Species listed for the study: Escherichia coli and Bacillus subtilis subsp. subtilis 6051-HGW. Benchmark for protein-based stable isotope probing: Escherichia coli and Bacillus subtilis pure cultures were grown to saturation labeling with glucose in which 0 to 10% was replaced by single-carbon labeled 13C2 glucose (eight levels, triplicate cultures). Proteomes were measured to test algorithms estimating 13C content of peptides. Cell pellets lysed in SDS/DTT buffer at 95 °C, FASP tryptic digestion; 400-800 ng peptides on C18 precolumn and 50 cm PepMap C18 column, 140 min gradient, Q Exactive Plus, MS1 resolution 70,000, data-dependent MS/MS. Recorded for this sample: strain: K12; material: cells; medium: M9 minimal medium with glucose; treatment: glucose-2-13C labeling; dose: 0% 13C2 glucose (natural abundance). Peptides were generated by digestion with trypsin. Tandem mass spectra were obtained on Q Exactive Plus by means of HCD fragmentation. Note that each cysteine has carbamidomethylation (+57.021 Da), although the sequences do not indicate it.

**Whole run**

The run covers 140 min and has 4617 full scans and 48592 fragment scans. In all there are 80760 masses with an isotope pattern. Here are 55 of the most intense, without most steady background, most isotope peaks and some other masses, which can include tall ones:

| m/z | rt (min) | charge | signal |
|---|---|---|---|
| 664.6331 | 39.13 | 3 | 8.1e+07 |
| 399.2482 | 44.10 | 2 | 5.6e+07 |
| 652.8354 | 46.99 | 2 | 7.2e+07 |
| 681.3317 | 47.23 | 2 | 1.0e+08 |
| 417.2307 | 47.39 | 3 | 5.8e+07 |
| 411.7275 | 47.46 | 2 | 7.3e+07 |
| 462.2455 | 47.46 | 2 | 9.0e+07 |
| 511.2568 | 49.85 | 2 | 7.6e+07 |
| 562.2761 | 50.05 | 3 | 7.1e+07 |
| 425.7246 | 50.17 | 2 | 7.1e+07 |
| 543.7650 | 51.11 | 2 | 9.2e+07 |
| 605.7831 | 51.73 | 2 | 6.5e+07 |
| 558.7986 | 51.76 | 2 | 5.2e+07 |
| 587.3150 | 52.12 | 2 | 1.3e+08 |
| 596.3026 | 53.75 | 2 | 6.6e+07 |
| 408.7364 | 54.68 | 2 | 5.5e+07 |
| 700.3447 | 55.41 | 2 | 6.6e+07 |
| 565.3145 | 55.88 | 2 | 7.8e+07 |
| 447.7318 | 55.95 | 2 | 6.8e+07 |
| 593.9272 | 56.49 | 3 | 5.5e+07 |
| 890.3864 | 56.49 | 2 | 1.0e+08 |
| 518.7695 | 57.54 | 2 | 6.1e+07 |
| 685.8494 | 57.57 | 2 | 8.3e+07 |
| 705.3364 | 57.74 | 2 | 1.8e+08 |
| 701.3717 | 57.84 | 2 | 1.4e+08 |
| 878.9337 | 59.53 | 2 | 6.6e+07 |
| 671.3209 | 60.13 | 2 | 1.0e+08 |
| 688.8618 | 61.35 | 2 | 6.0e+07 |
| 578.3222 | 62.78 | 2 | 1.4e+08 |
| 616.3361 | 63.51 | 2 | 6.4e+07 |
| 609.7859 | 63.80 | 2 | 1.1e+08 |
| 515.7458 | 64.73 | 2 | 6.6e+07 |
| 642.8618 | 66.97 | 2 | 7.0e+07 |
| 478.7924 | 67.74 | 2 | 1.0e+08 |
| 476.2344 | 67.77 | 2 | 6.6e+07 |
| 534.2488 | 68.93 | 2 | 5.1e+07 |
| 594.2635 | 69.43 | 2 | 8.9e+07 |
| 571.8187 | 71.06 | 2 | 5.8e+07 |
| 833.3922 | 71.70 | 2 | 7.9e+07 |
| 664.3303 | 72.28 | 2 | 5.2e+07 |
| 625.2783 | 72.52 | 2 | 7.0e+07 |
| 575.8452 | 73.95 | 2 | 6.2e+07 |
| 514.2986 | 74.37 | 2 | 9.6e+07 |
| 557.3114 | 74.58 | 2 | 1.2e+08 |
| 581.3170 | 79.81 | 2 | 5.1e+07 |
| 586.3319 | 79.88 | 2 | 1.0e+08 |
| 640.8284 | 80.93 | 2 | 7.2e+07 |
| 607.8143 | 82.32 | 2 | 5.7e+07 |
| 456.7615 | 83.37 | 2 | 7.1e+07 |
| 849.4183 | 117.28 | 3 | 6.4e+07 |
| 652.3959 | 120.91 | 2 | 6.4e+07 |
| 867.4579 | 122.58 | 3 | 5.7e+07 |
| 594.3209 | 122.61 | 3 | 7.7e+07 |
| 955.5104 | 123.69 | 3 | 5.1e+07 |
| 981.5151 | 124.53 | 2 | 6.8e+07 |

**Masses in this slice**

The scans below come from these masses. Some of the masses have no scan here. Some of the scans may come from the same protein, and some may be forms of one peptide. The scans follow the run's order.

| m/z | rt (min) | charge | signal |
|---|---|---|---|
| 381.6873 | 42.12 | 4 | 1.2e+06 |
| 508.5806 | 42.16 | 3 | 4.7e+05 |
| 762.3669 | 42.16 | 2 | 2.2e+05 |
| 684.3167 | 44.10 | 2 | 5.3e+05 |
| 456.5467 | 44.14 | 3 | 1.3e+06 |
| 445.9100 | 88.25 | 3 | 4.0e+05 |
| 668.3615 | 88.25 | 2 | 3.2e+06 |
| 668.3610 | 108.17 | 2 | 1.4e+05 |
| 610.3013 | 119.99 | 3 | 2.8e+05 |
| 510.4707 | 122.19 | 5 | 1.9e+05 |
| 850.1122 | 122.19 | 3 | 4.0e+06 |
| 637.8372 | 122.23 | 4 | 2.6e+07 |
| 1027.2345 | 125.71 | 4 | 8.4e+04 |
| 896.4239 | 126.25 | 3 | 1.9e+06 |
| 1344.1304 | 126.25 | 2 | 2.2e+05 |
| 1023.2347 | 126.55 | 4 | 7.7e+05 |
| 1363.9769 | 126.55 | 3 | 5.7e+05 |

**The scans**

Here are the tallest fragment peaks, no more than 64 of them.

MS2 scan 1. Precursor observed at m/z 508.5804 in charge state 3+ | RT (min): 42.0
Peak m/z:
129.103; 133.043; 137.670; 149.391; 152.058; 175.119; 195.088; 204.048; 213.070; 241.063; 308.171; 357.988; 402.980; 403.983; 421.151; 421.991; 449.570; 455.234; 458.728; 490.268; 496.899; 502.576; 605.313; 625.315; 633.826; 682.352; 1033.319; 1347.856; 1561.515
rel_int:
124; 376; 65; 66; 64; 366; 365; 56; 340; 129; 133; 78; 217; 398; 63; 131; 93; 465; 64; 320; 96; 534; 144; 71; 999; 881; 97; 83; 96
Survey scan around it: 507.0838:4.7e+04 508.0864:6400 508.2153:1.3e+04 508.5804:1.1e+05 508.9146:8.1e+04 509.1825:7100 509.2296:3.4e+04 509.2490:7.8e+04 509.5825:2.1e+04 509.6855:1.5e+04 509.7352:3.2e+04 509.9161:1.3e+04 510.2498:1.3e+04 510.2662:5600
Interpreted peaks: 633.83 -> y10^2, 682.35 -> y11^2, 502.58 -> precursor-18^3, 455.23 -> y11^3, 133.04 -> a1, 175.12 -> y1, 490.27 -> y7^2, 605.31 -> y9^2, 625.32 -> y10-17^2
Likeliest peptide: CPGTEVREEYKR
Conf.: 90%
Source protein: Ketol-acid reductoisomerase (NADP(+)) (ilvC, P05793)

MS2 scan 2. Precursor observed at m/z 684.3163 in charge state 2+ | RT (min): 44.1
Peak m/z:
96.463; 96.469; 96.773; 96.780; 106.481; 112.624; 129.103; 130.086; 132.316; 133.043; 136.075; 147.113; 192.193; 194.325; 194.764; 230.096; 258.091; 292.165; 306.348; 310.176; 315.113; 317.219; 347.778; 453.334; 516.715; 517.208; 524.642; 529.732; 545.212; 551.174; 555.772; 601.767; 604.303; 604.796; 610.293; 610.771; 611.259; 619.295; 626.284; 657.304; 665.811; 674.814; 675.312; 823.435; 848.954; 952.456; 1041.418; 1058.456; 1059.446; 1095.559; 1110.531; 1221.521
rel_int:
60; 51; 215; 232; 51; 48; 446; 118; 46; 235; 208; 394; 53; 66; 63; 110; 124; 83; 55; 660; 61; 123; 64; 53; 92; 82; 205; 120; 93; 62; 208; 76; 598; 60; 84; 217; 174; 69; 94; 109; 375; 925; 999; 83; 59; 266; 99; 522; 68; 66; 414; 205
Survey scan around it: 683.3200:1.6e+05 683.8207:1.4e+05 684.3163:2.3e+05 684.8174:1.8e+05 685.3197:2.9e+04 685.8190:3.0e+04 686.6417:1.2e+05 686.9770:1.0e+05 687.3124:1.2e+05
Interpreted peaks: 675.31 -> precursor-18^2, 310.18 -> y2, 604.30 -> y10^2, 1058.46 -> b9, 129.10 -> y1-18, 1110.53 -> y9, 147.11 -> y1, 952.46 -> y7, 133.04 -> a1, 136.08 -> Y immonium, 555.77 -> y9^2, 1221.52 -> b10, 611.26 -> b10^2, 258.09 -> b2, 529.73 -> b9^2, 130.09 -> y1-17, 230.10 -> a2, 1041.42 -> b9-17, 545.21 -> b5, 823.44 -> y6, 292.17 -> y2-18, 517.21 -> a5, 315.11 -> b3
Likeliest peptide: CPGTEVREEYK
Conf.: 99%
Source protein: Ketol-acid reductoisomerase (NADP(+)) (ilvC, P05793)

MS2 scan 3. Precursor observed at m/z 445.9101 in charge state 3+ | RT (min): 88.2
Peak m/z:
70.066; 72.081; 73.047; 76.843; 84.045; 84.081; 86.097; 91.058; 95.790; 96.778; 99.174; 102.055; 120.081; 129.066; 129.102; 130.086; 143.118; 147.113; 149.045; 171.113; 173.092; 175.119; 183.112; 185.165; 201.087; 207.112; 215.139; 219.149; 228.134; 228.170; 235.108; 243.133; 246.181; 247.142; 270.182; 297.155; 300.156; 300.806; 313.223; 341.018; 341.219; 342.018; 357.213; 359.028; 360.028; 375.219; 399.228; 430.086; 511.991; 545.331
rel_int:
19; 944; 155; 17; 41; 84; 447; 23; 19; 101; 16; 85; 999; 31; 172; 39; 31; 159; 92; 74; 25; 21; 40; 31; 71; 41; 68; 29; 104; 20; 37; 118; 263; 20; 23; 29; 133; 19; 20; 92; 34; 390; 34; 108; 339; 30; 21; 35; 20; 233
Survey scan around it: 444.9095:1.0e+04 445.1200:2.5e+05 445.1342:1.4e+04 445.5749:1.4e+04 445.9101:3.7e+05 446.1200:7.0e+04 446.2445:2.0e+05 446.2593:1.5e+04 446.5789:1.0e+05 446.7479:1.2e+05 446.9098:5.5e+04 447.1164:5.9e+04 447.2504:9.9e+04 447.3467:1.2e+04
Interpreted peaks: 120.08 -> F immonium, 72.08 -> V immonium, 86.10 -> L/I immonium, 246.18 -> y2, 545.33 -> y5, 129.10 -> y1-18, 147.11 -> y1, 300.16 -> int VAE, 243.13 -> int LE, 228.13 -> b3, 102.06 -> E immonium, 84.08 -> K-17 immonium, 171.11 -> int VA, 201.09 -> int AE, 215.14 -> int LE-28, 84.05 -> E-18 immonium, 207.11 -> int SF-28, 130.09 -> y1-17, 235.11 -> int SF, 341.22 -> b4, 357.21 -> y3-18, 143.12 -> int VA-28, 129.07 -> b2, 375.22 -> y3, 219.15 -> int FV-28, 173.09 -> int AE-28, 270.18 -> int GVL, 228.17 -> y2-18, 247.14 -> int FV, 313.22 -> a4
Likeliest peptide: AGVLESSFVAEVK
Conf.: 99%
Source protein: Ketol-acid reductoisomerase (NADP(+)) (ilvC, P05793)

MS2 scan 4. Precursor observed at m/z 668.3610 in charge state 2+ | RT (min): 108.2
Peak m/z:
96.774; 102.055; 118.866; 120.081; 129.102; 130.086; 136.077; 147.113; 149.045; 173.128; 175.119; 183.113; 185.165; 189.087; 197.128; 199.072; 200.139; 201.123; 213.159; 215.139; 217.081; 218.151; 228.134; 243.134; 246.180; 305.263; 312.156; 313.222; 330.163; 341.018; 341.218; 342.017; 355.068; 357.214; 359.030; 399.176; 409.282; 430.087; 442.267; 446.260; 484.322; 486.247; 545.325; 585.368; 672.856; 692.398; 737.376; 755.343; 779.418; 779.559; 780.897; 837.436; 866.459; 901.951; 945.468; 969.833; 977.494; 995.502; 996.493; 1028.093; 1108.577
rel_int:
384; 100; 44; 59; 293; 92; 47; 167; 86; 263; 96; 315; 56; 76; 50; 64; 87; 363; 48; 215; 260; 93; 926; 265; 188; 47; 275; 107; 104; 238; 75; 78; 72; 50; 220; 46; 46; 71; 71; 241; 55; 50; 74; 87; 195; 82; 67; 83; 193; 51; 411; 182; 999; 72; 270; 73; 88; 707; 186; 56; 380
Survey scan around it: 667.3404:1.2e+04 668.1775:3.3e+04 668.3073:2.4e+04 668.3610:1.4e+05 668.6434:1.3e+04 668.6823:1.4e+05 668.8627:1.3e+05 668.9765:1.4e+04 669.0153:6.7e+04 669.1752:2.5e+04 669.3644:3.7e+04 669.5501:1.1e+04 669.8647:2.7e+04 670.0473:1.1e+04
The same neutral mass as scan 3, in a different charge state, but 20 min later. The peaks in common include that scan's b3, b4, y1, y2 and y5.
Interpreted peaks: 866.46 -> y8, 228.13 -> b3, 995.50 -> y9, 1108.58 -> y10, 129.10 -> y1-18, 312.16 -> int LES-18, 243.13 -> int LE, 217.08 -> int ES, 446.26 -> y4, 215.14 -> int LE-28, 779.42 -> y7, 246.18 -> y2, 147.11 -> y1, 313.22 -> a4, 330.16 -> int LES, 102.06 -> E immonium, 130.09 -> y1-17, 977.49 -> y9-18, 200.14 -> a3, 692.40 -> y6, 189.09 -> int ES-28, 341.22 -> b4, 545.33 -> y5, 199.07 -> int ES-18, 120.08 -> F immonium, 185.17 -> int VL-28, 357.21 -> y3-18, 213.16 -> int VL
Likeliest peptide: AGVLESSFVAEVK
Conf.: 99%
Source protein: Ketol-acid reductoisomerase (NADP(+)) (ilvC, P05793)

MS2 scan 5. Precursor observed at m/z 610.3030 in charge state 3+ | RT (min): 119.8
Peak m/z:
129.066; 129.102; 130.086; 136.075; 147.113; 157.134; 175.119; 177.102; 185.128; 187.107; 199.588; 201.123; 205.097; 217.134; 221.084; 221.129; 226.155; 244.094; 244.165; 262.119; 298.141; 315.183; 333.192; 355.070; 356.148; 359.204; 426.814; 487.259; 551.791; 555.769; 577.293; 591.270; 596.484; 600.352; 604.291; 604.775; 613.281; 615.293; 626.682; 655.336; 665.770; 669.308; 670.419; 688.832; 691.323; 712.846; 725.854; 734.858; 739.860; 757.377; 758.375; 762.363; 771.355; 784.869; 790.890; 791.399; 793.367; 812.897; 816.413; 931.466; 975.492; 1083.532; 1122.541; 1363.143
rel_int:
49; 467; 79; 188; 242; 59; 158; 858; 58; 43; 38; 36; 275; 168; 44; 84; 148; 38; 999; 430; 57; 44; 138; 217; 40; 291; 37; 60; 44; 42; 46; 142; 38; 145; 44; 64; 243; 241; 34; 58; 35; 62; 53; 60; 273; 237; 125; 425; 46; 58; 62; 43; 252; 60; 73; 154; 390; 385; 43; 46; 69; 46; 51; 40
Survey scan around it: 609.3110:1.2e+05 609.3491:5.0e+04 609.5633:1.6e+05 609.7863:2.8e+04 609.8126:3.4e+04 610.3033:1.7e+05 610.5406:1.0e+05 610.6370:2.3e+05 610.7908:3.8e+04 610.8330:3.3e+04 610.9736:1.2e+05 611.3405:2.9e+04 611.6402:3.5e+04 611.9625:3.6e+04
Interpreted peaks: 244.17 -> y2, 177.10 -> a2, 129.10 -> y1-18, 262.12 -> b3, 734.86 -> y13^2, 793.37 -> b15^2, 812.90 -> y15^2, 205.10 -> b2, 147.11 -> y1, 226.16 -> y2-18, 725.85 -> y13-18^2, 130.09 -> y1-17, 157.13 -> int IA-28, 185.13 -> int IA, 604.29 -> precursor-18^3
Likeliest peptide: GFGVPTLIAVHPENDPK + a calcium ion in place of two protons (+37.947 Da) (site open)
Conf.: 40%
Source protein: Ketol-acid reductoisomerase (NADP(+)) (ilvC, P05793), if the peptide is right

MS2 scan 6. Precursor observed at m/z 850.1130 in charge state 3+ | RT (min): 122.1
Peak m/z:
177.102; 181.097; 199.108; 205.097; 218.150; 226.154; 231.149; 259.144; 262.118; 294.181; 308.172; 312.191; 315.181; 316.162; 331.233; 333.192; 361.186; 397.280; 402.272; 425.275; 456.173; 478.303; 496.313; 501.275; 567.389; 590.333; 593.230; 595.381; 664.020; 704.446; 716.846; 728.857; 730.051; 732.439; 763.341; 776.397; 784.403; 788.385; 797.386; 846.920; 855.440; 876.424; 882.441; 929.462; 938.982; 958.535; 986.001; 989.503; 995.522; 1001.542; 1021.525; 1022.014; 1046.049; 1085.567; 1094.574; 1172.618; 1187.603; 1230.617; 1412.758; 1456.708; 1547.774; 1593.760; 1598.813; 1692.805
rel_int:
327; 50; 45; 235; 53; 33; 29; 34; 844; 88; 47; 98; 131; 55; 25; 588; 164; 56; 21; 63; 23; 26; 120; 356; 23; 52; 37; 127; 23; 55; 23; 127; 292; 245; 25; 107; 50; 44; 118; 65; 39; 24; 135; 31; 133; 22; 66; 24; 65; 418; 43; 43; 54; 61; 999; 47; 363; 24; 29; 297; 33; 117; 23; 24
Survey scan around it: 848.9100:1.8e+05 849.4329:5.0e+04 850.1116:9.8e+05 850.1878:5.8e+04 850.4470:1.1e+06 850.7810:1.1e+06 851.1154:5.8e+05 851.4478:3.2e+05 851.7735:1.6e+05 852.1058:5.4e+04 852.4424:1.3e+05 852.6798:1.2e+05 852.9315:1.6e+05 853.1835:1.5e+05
Interpreted peaks: 1094.57 -> y21^2, 262.12 -> b3, 333.19 -> a4, 1001.54 -> y10, 501.28 -> y10^2, 177.10 -> a2, 1456.71 -> y14, 205.10 -> b2, 361.19 -> b4, 882.44 -> y17^2, 938.98 -> y18^2, 595.38 -> int PTLIAV, 728.86 -> y14^2, 496.31 -> int PTLIA, 797.39 -> y15^2, 1593.76 -> y15, 776.40 -> y8, 312.19 -> int PTL, 294.18 -> int PTL-18, 846.92 -> y16^2, 995.52 -> y19^2, 425.28 -> int PTLI, 1085.57 -> y21-18^2, 397.28 -> int LIAV, 1046.05 -> y20^2, 218.15 -> y2, 590.33 -> y6, 181.10 -> int PT-18, 308.17 -> int AVH, 1172.62 -> y23^2, 199.11 -> int PT, 788.39 -> y15-18^2, 1547.77 -> b15, 226.15 -> int PK, 331.23 -> y3, 1230.62 -> y12, 456.17 -> int PEND, 402.27 -> y4
Likeliest peptide: GFGVPTLIAVHPENDPKGEGMAIAK
Conf.: 99%
Source protein: Ketol-acid reductoisomerase (NADP(+)) (ilvC, P05793)

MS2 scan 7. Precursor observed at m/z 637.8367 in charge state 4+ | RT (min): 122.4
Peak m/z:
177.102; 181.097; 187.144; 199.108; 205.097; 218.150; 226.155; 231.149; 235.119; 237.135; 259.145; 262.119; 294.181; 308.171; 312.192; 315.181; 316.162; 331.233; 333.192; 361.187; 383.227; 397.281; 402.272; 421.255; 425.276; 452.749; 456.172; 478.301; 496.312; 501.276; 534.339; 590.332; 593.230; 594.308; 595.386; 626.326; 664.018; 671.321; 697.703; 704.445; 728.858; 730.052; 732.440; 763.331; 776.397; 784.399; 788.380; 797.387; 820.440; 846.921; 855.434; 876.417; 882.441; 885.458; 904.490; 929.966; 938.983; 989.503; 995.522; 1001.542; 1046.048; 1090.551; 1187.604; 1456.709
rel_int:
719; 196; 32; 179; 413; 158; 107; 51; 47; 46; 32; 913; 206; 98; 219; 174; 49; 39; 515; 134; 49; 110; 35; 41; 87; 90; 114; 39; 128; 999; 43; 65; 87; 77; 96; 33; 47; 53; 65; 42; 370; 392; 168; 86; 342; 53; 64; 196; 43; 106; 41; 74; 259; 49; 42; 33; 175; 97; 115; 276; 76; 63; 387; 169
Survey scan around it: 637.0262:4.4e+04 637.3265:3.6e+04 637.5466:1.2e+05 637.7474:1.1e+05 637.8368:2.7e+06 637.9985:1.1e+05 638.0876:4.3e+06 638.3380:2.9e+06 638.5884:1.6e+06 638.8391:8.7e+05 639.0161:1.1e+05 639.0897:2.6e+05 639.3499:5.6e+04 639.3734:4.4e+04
Same neutral mass as scan 6, at another charge and at about the same time. Shared peaks include that scan's y14, y14^2, y15^2, y16^2, y17^2, y18^2, y19^2 and y20^2.
Interpreted peaks: 501.28 -> y10^2, 262.12 -> b3, 177.10 -> a2, 333.19 -> a4, 205.10 -> b2, 730.05 -> y21^3, 728.86 -> y14^2, 776.40 -> y8, 1001.54 -> y10, 882.44 -> y17^2, 312.19 -> int PTL, 294.18 -> int PTL-18, 181.10 -> int PT-18, 797.39 -> y15^2, 199.11 -> int PT, 938.98 -> y18^2, 1456.71 -> y14, 218.15 -> y2, 361.19 -> b4, 496.31 -> int PTLIA, 995.52 -> y19^2, 456.17 -> int PEND, 397.28 -> int LIAV, 226.16 -> int PK, 846.92 -> y16^2, 308.17 -> int AVH, 595.39 -> int PTLIAV, 452.75 -> y9^2, 425.28 -> int PTLI, 1046.05 -> y20^2, 590.33 -> y6, 697.70 -> y20^3, 788.38 -> y15-18^2, 671.32 -> y13-18^2, 235.12 -> int HP, 664.02 -> y19^3, 237.14 -> int VH, 904.49 -> y9, 421.26 -> int IAVH, 331.23 -> y3, 402.27 -> y4, 626.33 -> y18^3
Likeliest peptide: GFGVPTLIAVHPENDPKGEGMAIAK
Conf.: 99%
Source protein: Ketol-acid reductoisomerase (NADP(+)) (ilvC, P05793)

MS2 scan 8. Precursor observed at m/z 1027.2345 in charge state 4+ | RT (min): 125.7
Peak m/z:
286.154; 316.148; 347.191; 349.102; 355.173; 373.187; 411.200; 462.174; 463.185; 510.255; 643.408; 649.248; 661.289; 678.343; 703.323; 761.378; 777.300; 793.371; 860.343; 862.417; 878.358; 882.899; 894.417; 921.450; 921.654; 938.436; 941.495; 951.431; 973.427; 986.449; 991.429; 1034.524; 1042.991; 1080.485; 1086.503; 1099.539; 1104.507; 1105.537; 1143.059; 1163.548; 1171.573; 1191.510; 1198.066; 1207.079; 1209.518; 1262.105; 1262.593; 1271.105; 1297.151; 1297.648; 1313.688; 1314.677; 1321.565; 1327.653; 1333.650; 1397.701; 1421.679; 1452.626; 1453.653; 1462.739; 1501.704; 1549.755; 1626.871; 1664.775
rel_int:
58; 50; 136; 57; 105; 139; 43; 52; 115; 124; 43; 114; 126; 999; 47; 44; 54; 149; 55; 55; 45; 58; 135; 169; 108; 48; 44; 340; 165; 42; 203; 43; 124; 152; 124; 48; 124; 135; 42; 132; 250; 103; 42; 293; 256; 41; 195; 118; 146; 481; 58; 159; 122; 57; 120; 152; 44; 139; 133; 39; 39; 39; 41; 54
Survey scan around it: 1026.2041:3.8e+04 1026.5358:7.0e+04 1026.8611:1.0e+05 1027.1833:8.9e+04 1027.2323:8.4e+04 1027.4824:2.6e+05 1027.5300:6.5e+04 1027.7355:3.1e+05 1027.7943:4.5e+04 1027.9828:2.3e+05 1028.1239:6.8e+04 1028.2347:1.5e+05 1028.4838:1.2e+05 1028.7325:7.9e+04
Interpreted peaks: 678.34 -> y6, 951.43 -> y9, 1207.08 -> y22^2, 1209.52 -> y11, 1171.57 -> y21^2, 991.43 -> b9, 1262.59 -> y23-17^2, 973.43 -> b9-18, 1080.49 -> y10, 793.37 -> y7, 1452.63 -> b13, 373.19 -> int MLQ, 347.19 -> y3, 894.42 -> y8, 1086.50 -> b10-18, 1042.99 -> y18^2, 1104.51 -> b10, 510.26 -> y4, 1321.57 -> b12, 1271.11 -> y23^2, 463.19 -> b4, 649.25 -> b6, 1191.51 -> y11-18, 1327.65 -> y24^2, 860.34 -> b8-18, 777.30 -> b7, 1664.78 -> y15, 316.15 -> b3, 1099.54 -> y19^2, 878.36 -> b8, 1421.68 -> y13, 986.45 -> y17^2, 1198.07 -> y22-18^2, 1143.06 -> y20^2, 1262.11 -> y23-18^2, 1549.76 -> y14, 1501.70 -> y27^2
Likeliest peptide: SDLM[Oxidation]GEQTILCGMLQAGSLLCFDKLVEEGTDPAYAEK
Conf.: 99%
Source protein: Ketol-acid reductoisomerase (NADP(+)) (ilvC, P05793)

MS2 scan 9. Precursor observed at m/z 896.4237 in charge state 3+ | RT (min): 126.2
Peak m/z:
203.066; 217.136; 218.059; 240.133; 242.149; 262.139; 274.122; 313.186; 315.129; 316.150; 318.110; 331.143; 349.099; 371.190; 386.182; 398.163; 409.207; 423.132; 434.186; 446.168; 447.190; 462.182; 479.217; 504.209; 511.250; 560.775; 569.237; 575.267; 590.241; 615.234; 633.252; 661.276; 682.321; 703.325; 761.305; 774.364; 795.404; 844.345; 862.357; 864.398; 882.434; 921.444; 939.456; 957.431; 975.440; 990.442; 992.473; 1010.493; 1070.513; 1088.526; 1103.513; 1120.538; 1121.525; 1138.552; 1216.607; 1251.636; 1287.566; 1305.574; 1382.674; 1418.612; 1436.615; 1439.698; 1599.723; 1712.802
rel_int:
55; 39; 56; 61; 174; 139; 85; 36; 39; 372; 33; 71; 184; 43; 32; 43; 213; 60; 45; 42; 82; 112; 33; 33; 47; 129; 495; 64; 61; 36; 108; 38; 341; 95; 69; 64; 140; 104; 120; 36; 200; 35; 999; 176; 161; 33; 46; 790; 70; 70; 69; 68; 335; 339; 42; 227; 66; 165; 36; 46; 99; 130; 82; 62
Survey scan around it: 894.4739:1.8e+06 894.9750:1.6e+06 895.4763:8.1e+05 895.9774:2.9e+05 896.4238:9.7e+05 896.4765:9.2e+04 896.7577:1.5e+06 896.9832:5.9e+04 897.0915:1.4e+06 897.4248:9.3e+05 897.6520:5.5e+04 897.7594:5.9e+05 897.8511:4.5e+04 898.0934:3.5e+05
Interpreted peaks: 939.46 -> y8, 1010.49 -> y9, 569.24 -> y4, 316.15 -> b3, 682.32 -> y5, 1138.55 -> y10, 1121.53 -> y10-17, 1251.64 -> y11, 409.21 -> y3, 882.43 -> y7, 349.10 -> int CGM, 957.43 -> b9-18, 242.15 -> int LQ, 1305.57 -> b12, 975.44 -> b9, 795.40 -> y6, 262.14 -> y2, 1439.70 -> y13, 560.78 -> y10-18^2, 862.36 -> b8, 462.18 -> int LCGM, 633.25 -> b6, 844.35 -> b8-18, 1436.62 -> b13, 274.12 -> int LC, 447.19 -> b4, 1599.72 -> y14, 331.14 -> int LCG, 1088.53 -> b10, 1070.51 -> b10-18, 761.31 -> b7, 1120.54 -> y10-18, 1287.57 -> b12-18, 1712.80 -> y15, 423.13 -> int CFD, 218.06 -> int CG, 203.07 -> b2, 1418.61 -> b13-18, 446.17 -> int MGEQ, 315.13 -> int GEQ, 1382.67 -> y12, 313.19 -> int LQA, 921.44 -> y8-18, 504.21 -> b5, 318.11 -> int MGE
Likeliest peptide: SDLMGEQTILCGMLQAGSLLCFDK
Conf.: 99%
Source protein: Ketol-acid reductoisomerase (NADP(+)) (ilvC, P05793)

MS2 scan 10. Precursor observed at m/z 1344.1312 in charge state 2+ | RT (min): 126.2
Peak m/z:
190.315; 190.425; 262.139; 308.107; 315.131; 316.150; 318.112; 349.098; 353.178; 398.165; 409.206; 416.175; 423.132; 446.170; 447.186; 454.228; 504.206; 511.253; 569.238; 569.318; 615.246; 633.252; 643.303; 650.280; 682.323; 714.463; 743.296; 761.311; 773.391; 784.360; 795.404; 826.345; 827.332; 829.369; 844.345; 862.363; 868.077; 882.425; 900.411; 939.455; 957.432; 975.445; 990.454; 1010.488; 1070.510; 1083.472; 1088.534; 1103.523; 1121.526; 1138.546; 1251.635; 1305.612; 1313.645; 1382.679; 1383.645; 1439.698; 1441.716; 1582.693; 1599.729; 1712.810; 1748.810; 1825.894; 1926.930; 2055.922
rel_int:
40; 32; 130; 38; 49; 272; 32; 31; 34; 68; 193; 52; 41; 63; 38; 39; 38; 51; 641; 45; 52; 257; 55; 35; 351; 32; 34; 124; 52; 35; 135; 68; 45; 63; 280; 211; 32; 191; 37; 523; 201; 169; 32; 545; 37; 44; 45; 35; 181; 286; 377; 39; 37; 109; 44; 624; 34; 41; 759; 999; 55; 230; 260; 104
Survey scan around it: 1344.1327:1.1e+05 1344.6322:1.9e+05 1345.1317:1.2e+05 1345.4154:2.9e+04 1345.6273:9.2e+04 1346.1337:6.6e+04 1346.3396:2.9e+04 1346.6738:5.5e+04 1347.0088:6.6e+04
Same neutral mass as scan 9, at another charge and at about the same time. Shared peaks include scan 9's y8, y9, y10, y11, y12, y13, y14 and y15.
Interpreted peaks: 1712.81 -> y15, 1599.73 -> y14, 569.24 -> y4, 1439.70 -> y13, 1010.49 -> y9, 939.46 -> y8, 1251.64 -> y11, 682.32 -> y5, 1138.55 -> y10, 844.35 -> b8-18, 316.15 -> b3, 1926.93 -> y17, 633.25 -> b6, 1825.89 -> y16, 862.36 -> b8, 957.43 -> b9-18, 409.21 -> y3, 882.43 -> y7, 1121.53 -> y10-17, 975.45 -> b9, 795.40 -> y6, 262.14 -> y2, 761.31 -> b7, 1382.68 -> y12, 446.17 -> int MGEQ, 1748.81 -> b16, 615.25 -> b6-18, 416.18 -> int GEQT, 315.13 -> int GEQ, 1088.53 -> b10, 1582.69 -> y14-17, 423.13 -> int CFD, 504.21 -> b5, 308.11 -> int CF, 447.19 -> b4, 1070.51 -> b10-18, 743.30 -> b7-18, 318.11 -> int MGE, 349.10 -> int CGM
Likeliest peptide: SDLMGEQTILCGMLQAGSLLCFDK
Conf.: 99%
Source protein: Ketol-acid reductoisomerase (NADP(+)) (ilvC, P05793)

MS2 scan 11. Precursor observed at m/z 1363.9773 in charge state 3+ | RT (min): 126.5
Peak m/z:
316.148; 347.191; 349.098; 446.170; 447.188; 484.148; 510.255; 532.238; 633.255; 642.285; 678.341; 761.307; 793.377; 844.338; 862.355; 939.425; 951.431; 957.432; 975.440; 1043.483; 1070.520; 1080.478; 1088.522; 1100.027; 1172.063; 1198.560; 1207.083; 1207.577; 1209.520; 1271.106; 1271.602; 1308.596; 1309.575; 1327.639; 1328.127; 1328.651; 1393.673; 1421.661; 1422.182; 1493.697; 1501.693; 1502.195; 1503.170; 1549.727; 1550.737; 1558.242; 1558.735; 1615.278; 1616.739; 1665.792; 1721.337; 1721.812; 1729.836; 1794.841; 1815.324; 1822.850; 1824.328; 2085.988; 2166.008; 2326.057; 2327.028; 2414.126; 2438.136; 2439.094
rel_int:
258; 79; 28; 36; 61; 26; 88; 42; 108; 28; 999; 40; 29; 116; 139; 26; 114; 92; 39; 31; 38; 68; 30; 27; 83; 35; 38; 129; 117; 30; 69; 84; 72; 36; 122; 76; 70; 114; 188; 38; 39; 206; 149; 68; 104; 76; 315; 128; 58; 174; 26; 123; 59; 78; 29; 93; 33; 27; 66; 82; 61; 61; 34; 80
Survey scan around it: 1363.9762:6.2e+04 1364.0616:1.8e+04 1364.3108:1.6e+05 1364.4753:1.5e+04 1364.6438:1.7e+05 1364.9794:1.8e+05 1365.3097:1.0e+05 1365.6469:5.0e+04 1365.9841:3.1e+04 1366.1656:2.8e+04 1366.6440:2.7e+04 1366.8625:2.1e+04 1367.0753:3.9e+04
Relative to scan 8, the neutral mass is about 16.00 Da lighter. Shared peaks include that scan's y9, y10, y11, y13, y22^2, y23^2, y24^2 and y27^2. Shifted by that mass: scan 8's b4 to 447.19, b6 to 633.26, b7 to 761.31, b8 to 862.36, b9 to 975.44.
Interpreted peaks: 678.34 -> y6, 316.15 -> b3, 862.36 -> b8, 1209.52 -> y11, 844.34 -> b8-18, 1421.66 -> y13, 951.43 -> y9, 633.26 -> b6, 957.43 -> b9-18, 510.26 -> y4, 1308.60 -> y12, 347.19 -> y3, 1794.84 -> y16-17, 1558.24 -> y28^2, 1271.60 -> y23^2 13C, 1080.48 -> y10, 447.19 -> b4, 532.24 -> y10-17^2, 761.31 -> b7, 975.44 -> b9, 1501.69 -> y27^2, 1070.52 -> b10-18, 1207.08 -> y22^2, 1327.64 -> y24^2, 446.17 -> int MGEQ, 1198.56 -> y22-17^2, 1271.11 -> y23^2, 1088.52 -> b10, 793.38 -> y7, 349.10 -> int CGM
Likeliest peptide: SDLMGEQTILCGMLQAGSLLCFDKLVEEGTDPAYAEK
Conf.: 99%
Source protein: Ketol-acid reductoisomerase (NADP(+)) (ilvC, P05793)

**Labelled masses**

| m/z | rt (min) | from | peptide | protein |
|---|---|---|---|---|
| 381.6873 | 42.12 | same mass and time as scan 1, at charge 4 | CPGTEVREEYKR | ilvC |
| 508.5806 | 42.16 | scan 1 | CPGTEVREEYKR | ilvC |
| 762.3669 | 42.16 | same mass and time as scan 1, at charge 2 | CPGTEVREEYKR | ilvC |
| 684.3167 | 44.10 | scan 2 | CPGTEVREEYK | ilvC |
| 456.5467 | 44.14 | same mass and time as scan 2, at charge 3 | CPGTEVREEYK | ilvC |
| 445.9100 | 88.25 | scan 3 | AGVLESSFVAEVK | ilvC |
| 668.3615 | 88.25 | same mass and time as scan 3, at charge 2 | AGVLESSFVAEVK | ilvC |
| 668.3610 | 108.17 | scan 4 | AGVLESSFVAEVK | ilvC |
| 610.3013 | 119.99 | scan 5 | GFGVPTLIAVHPENDPK and a calcium ion in place of two protons (+37.947 Da), position not fixed by the fragments (only a guess) | ilvC, if the peptide is right |
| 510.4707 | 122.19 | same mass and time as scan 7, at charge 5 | GFGVPTLIAVHPENDPKGEGMAIAK | ilvC |
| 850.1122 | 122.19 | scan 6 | GFGVPTLIAVHPENDPKGEGMAIAK | ilvC |
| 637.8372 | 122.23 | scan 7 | GFGVPTLIAVHPENDPKGEGMAIAK | ilvC |
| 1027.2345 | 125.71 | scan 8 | SDLM[Oxidation]GEQTILCGMLQAGSLLCFDKLVEEGTDPAYAEK | ilvC |
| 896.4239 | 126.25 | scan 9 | SDLMGEQTILCGMLQAGSLLCFDK | ilvC |
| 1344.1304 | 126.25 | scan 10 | SDLMGEQTILCGMLQAGSLLCFDK | ilvC |
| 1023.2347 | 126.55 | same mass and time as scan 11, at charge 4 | SDLMGEQTILCGMLQAGSLLCFDKLVEEGTDPAYAEK | ilvC |
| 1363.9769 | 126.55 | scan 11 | SDLMGEQTILCGMLQAGSLLCFDKLVEEGTDPAYAEK | ilvC |

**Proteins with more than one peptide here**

- Scans 1, 2, 3, 4, 6, 7, 8, 9, 10 and 11: 6 peptides of Ketol-acid reductoisomerase (NADP(+)) (ilvC, P05793). These scans cover residues 156-192 and 203-252 of its 491 residues. Scan 5 may belong here too.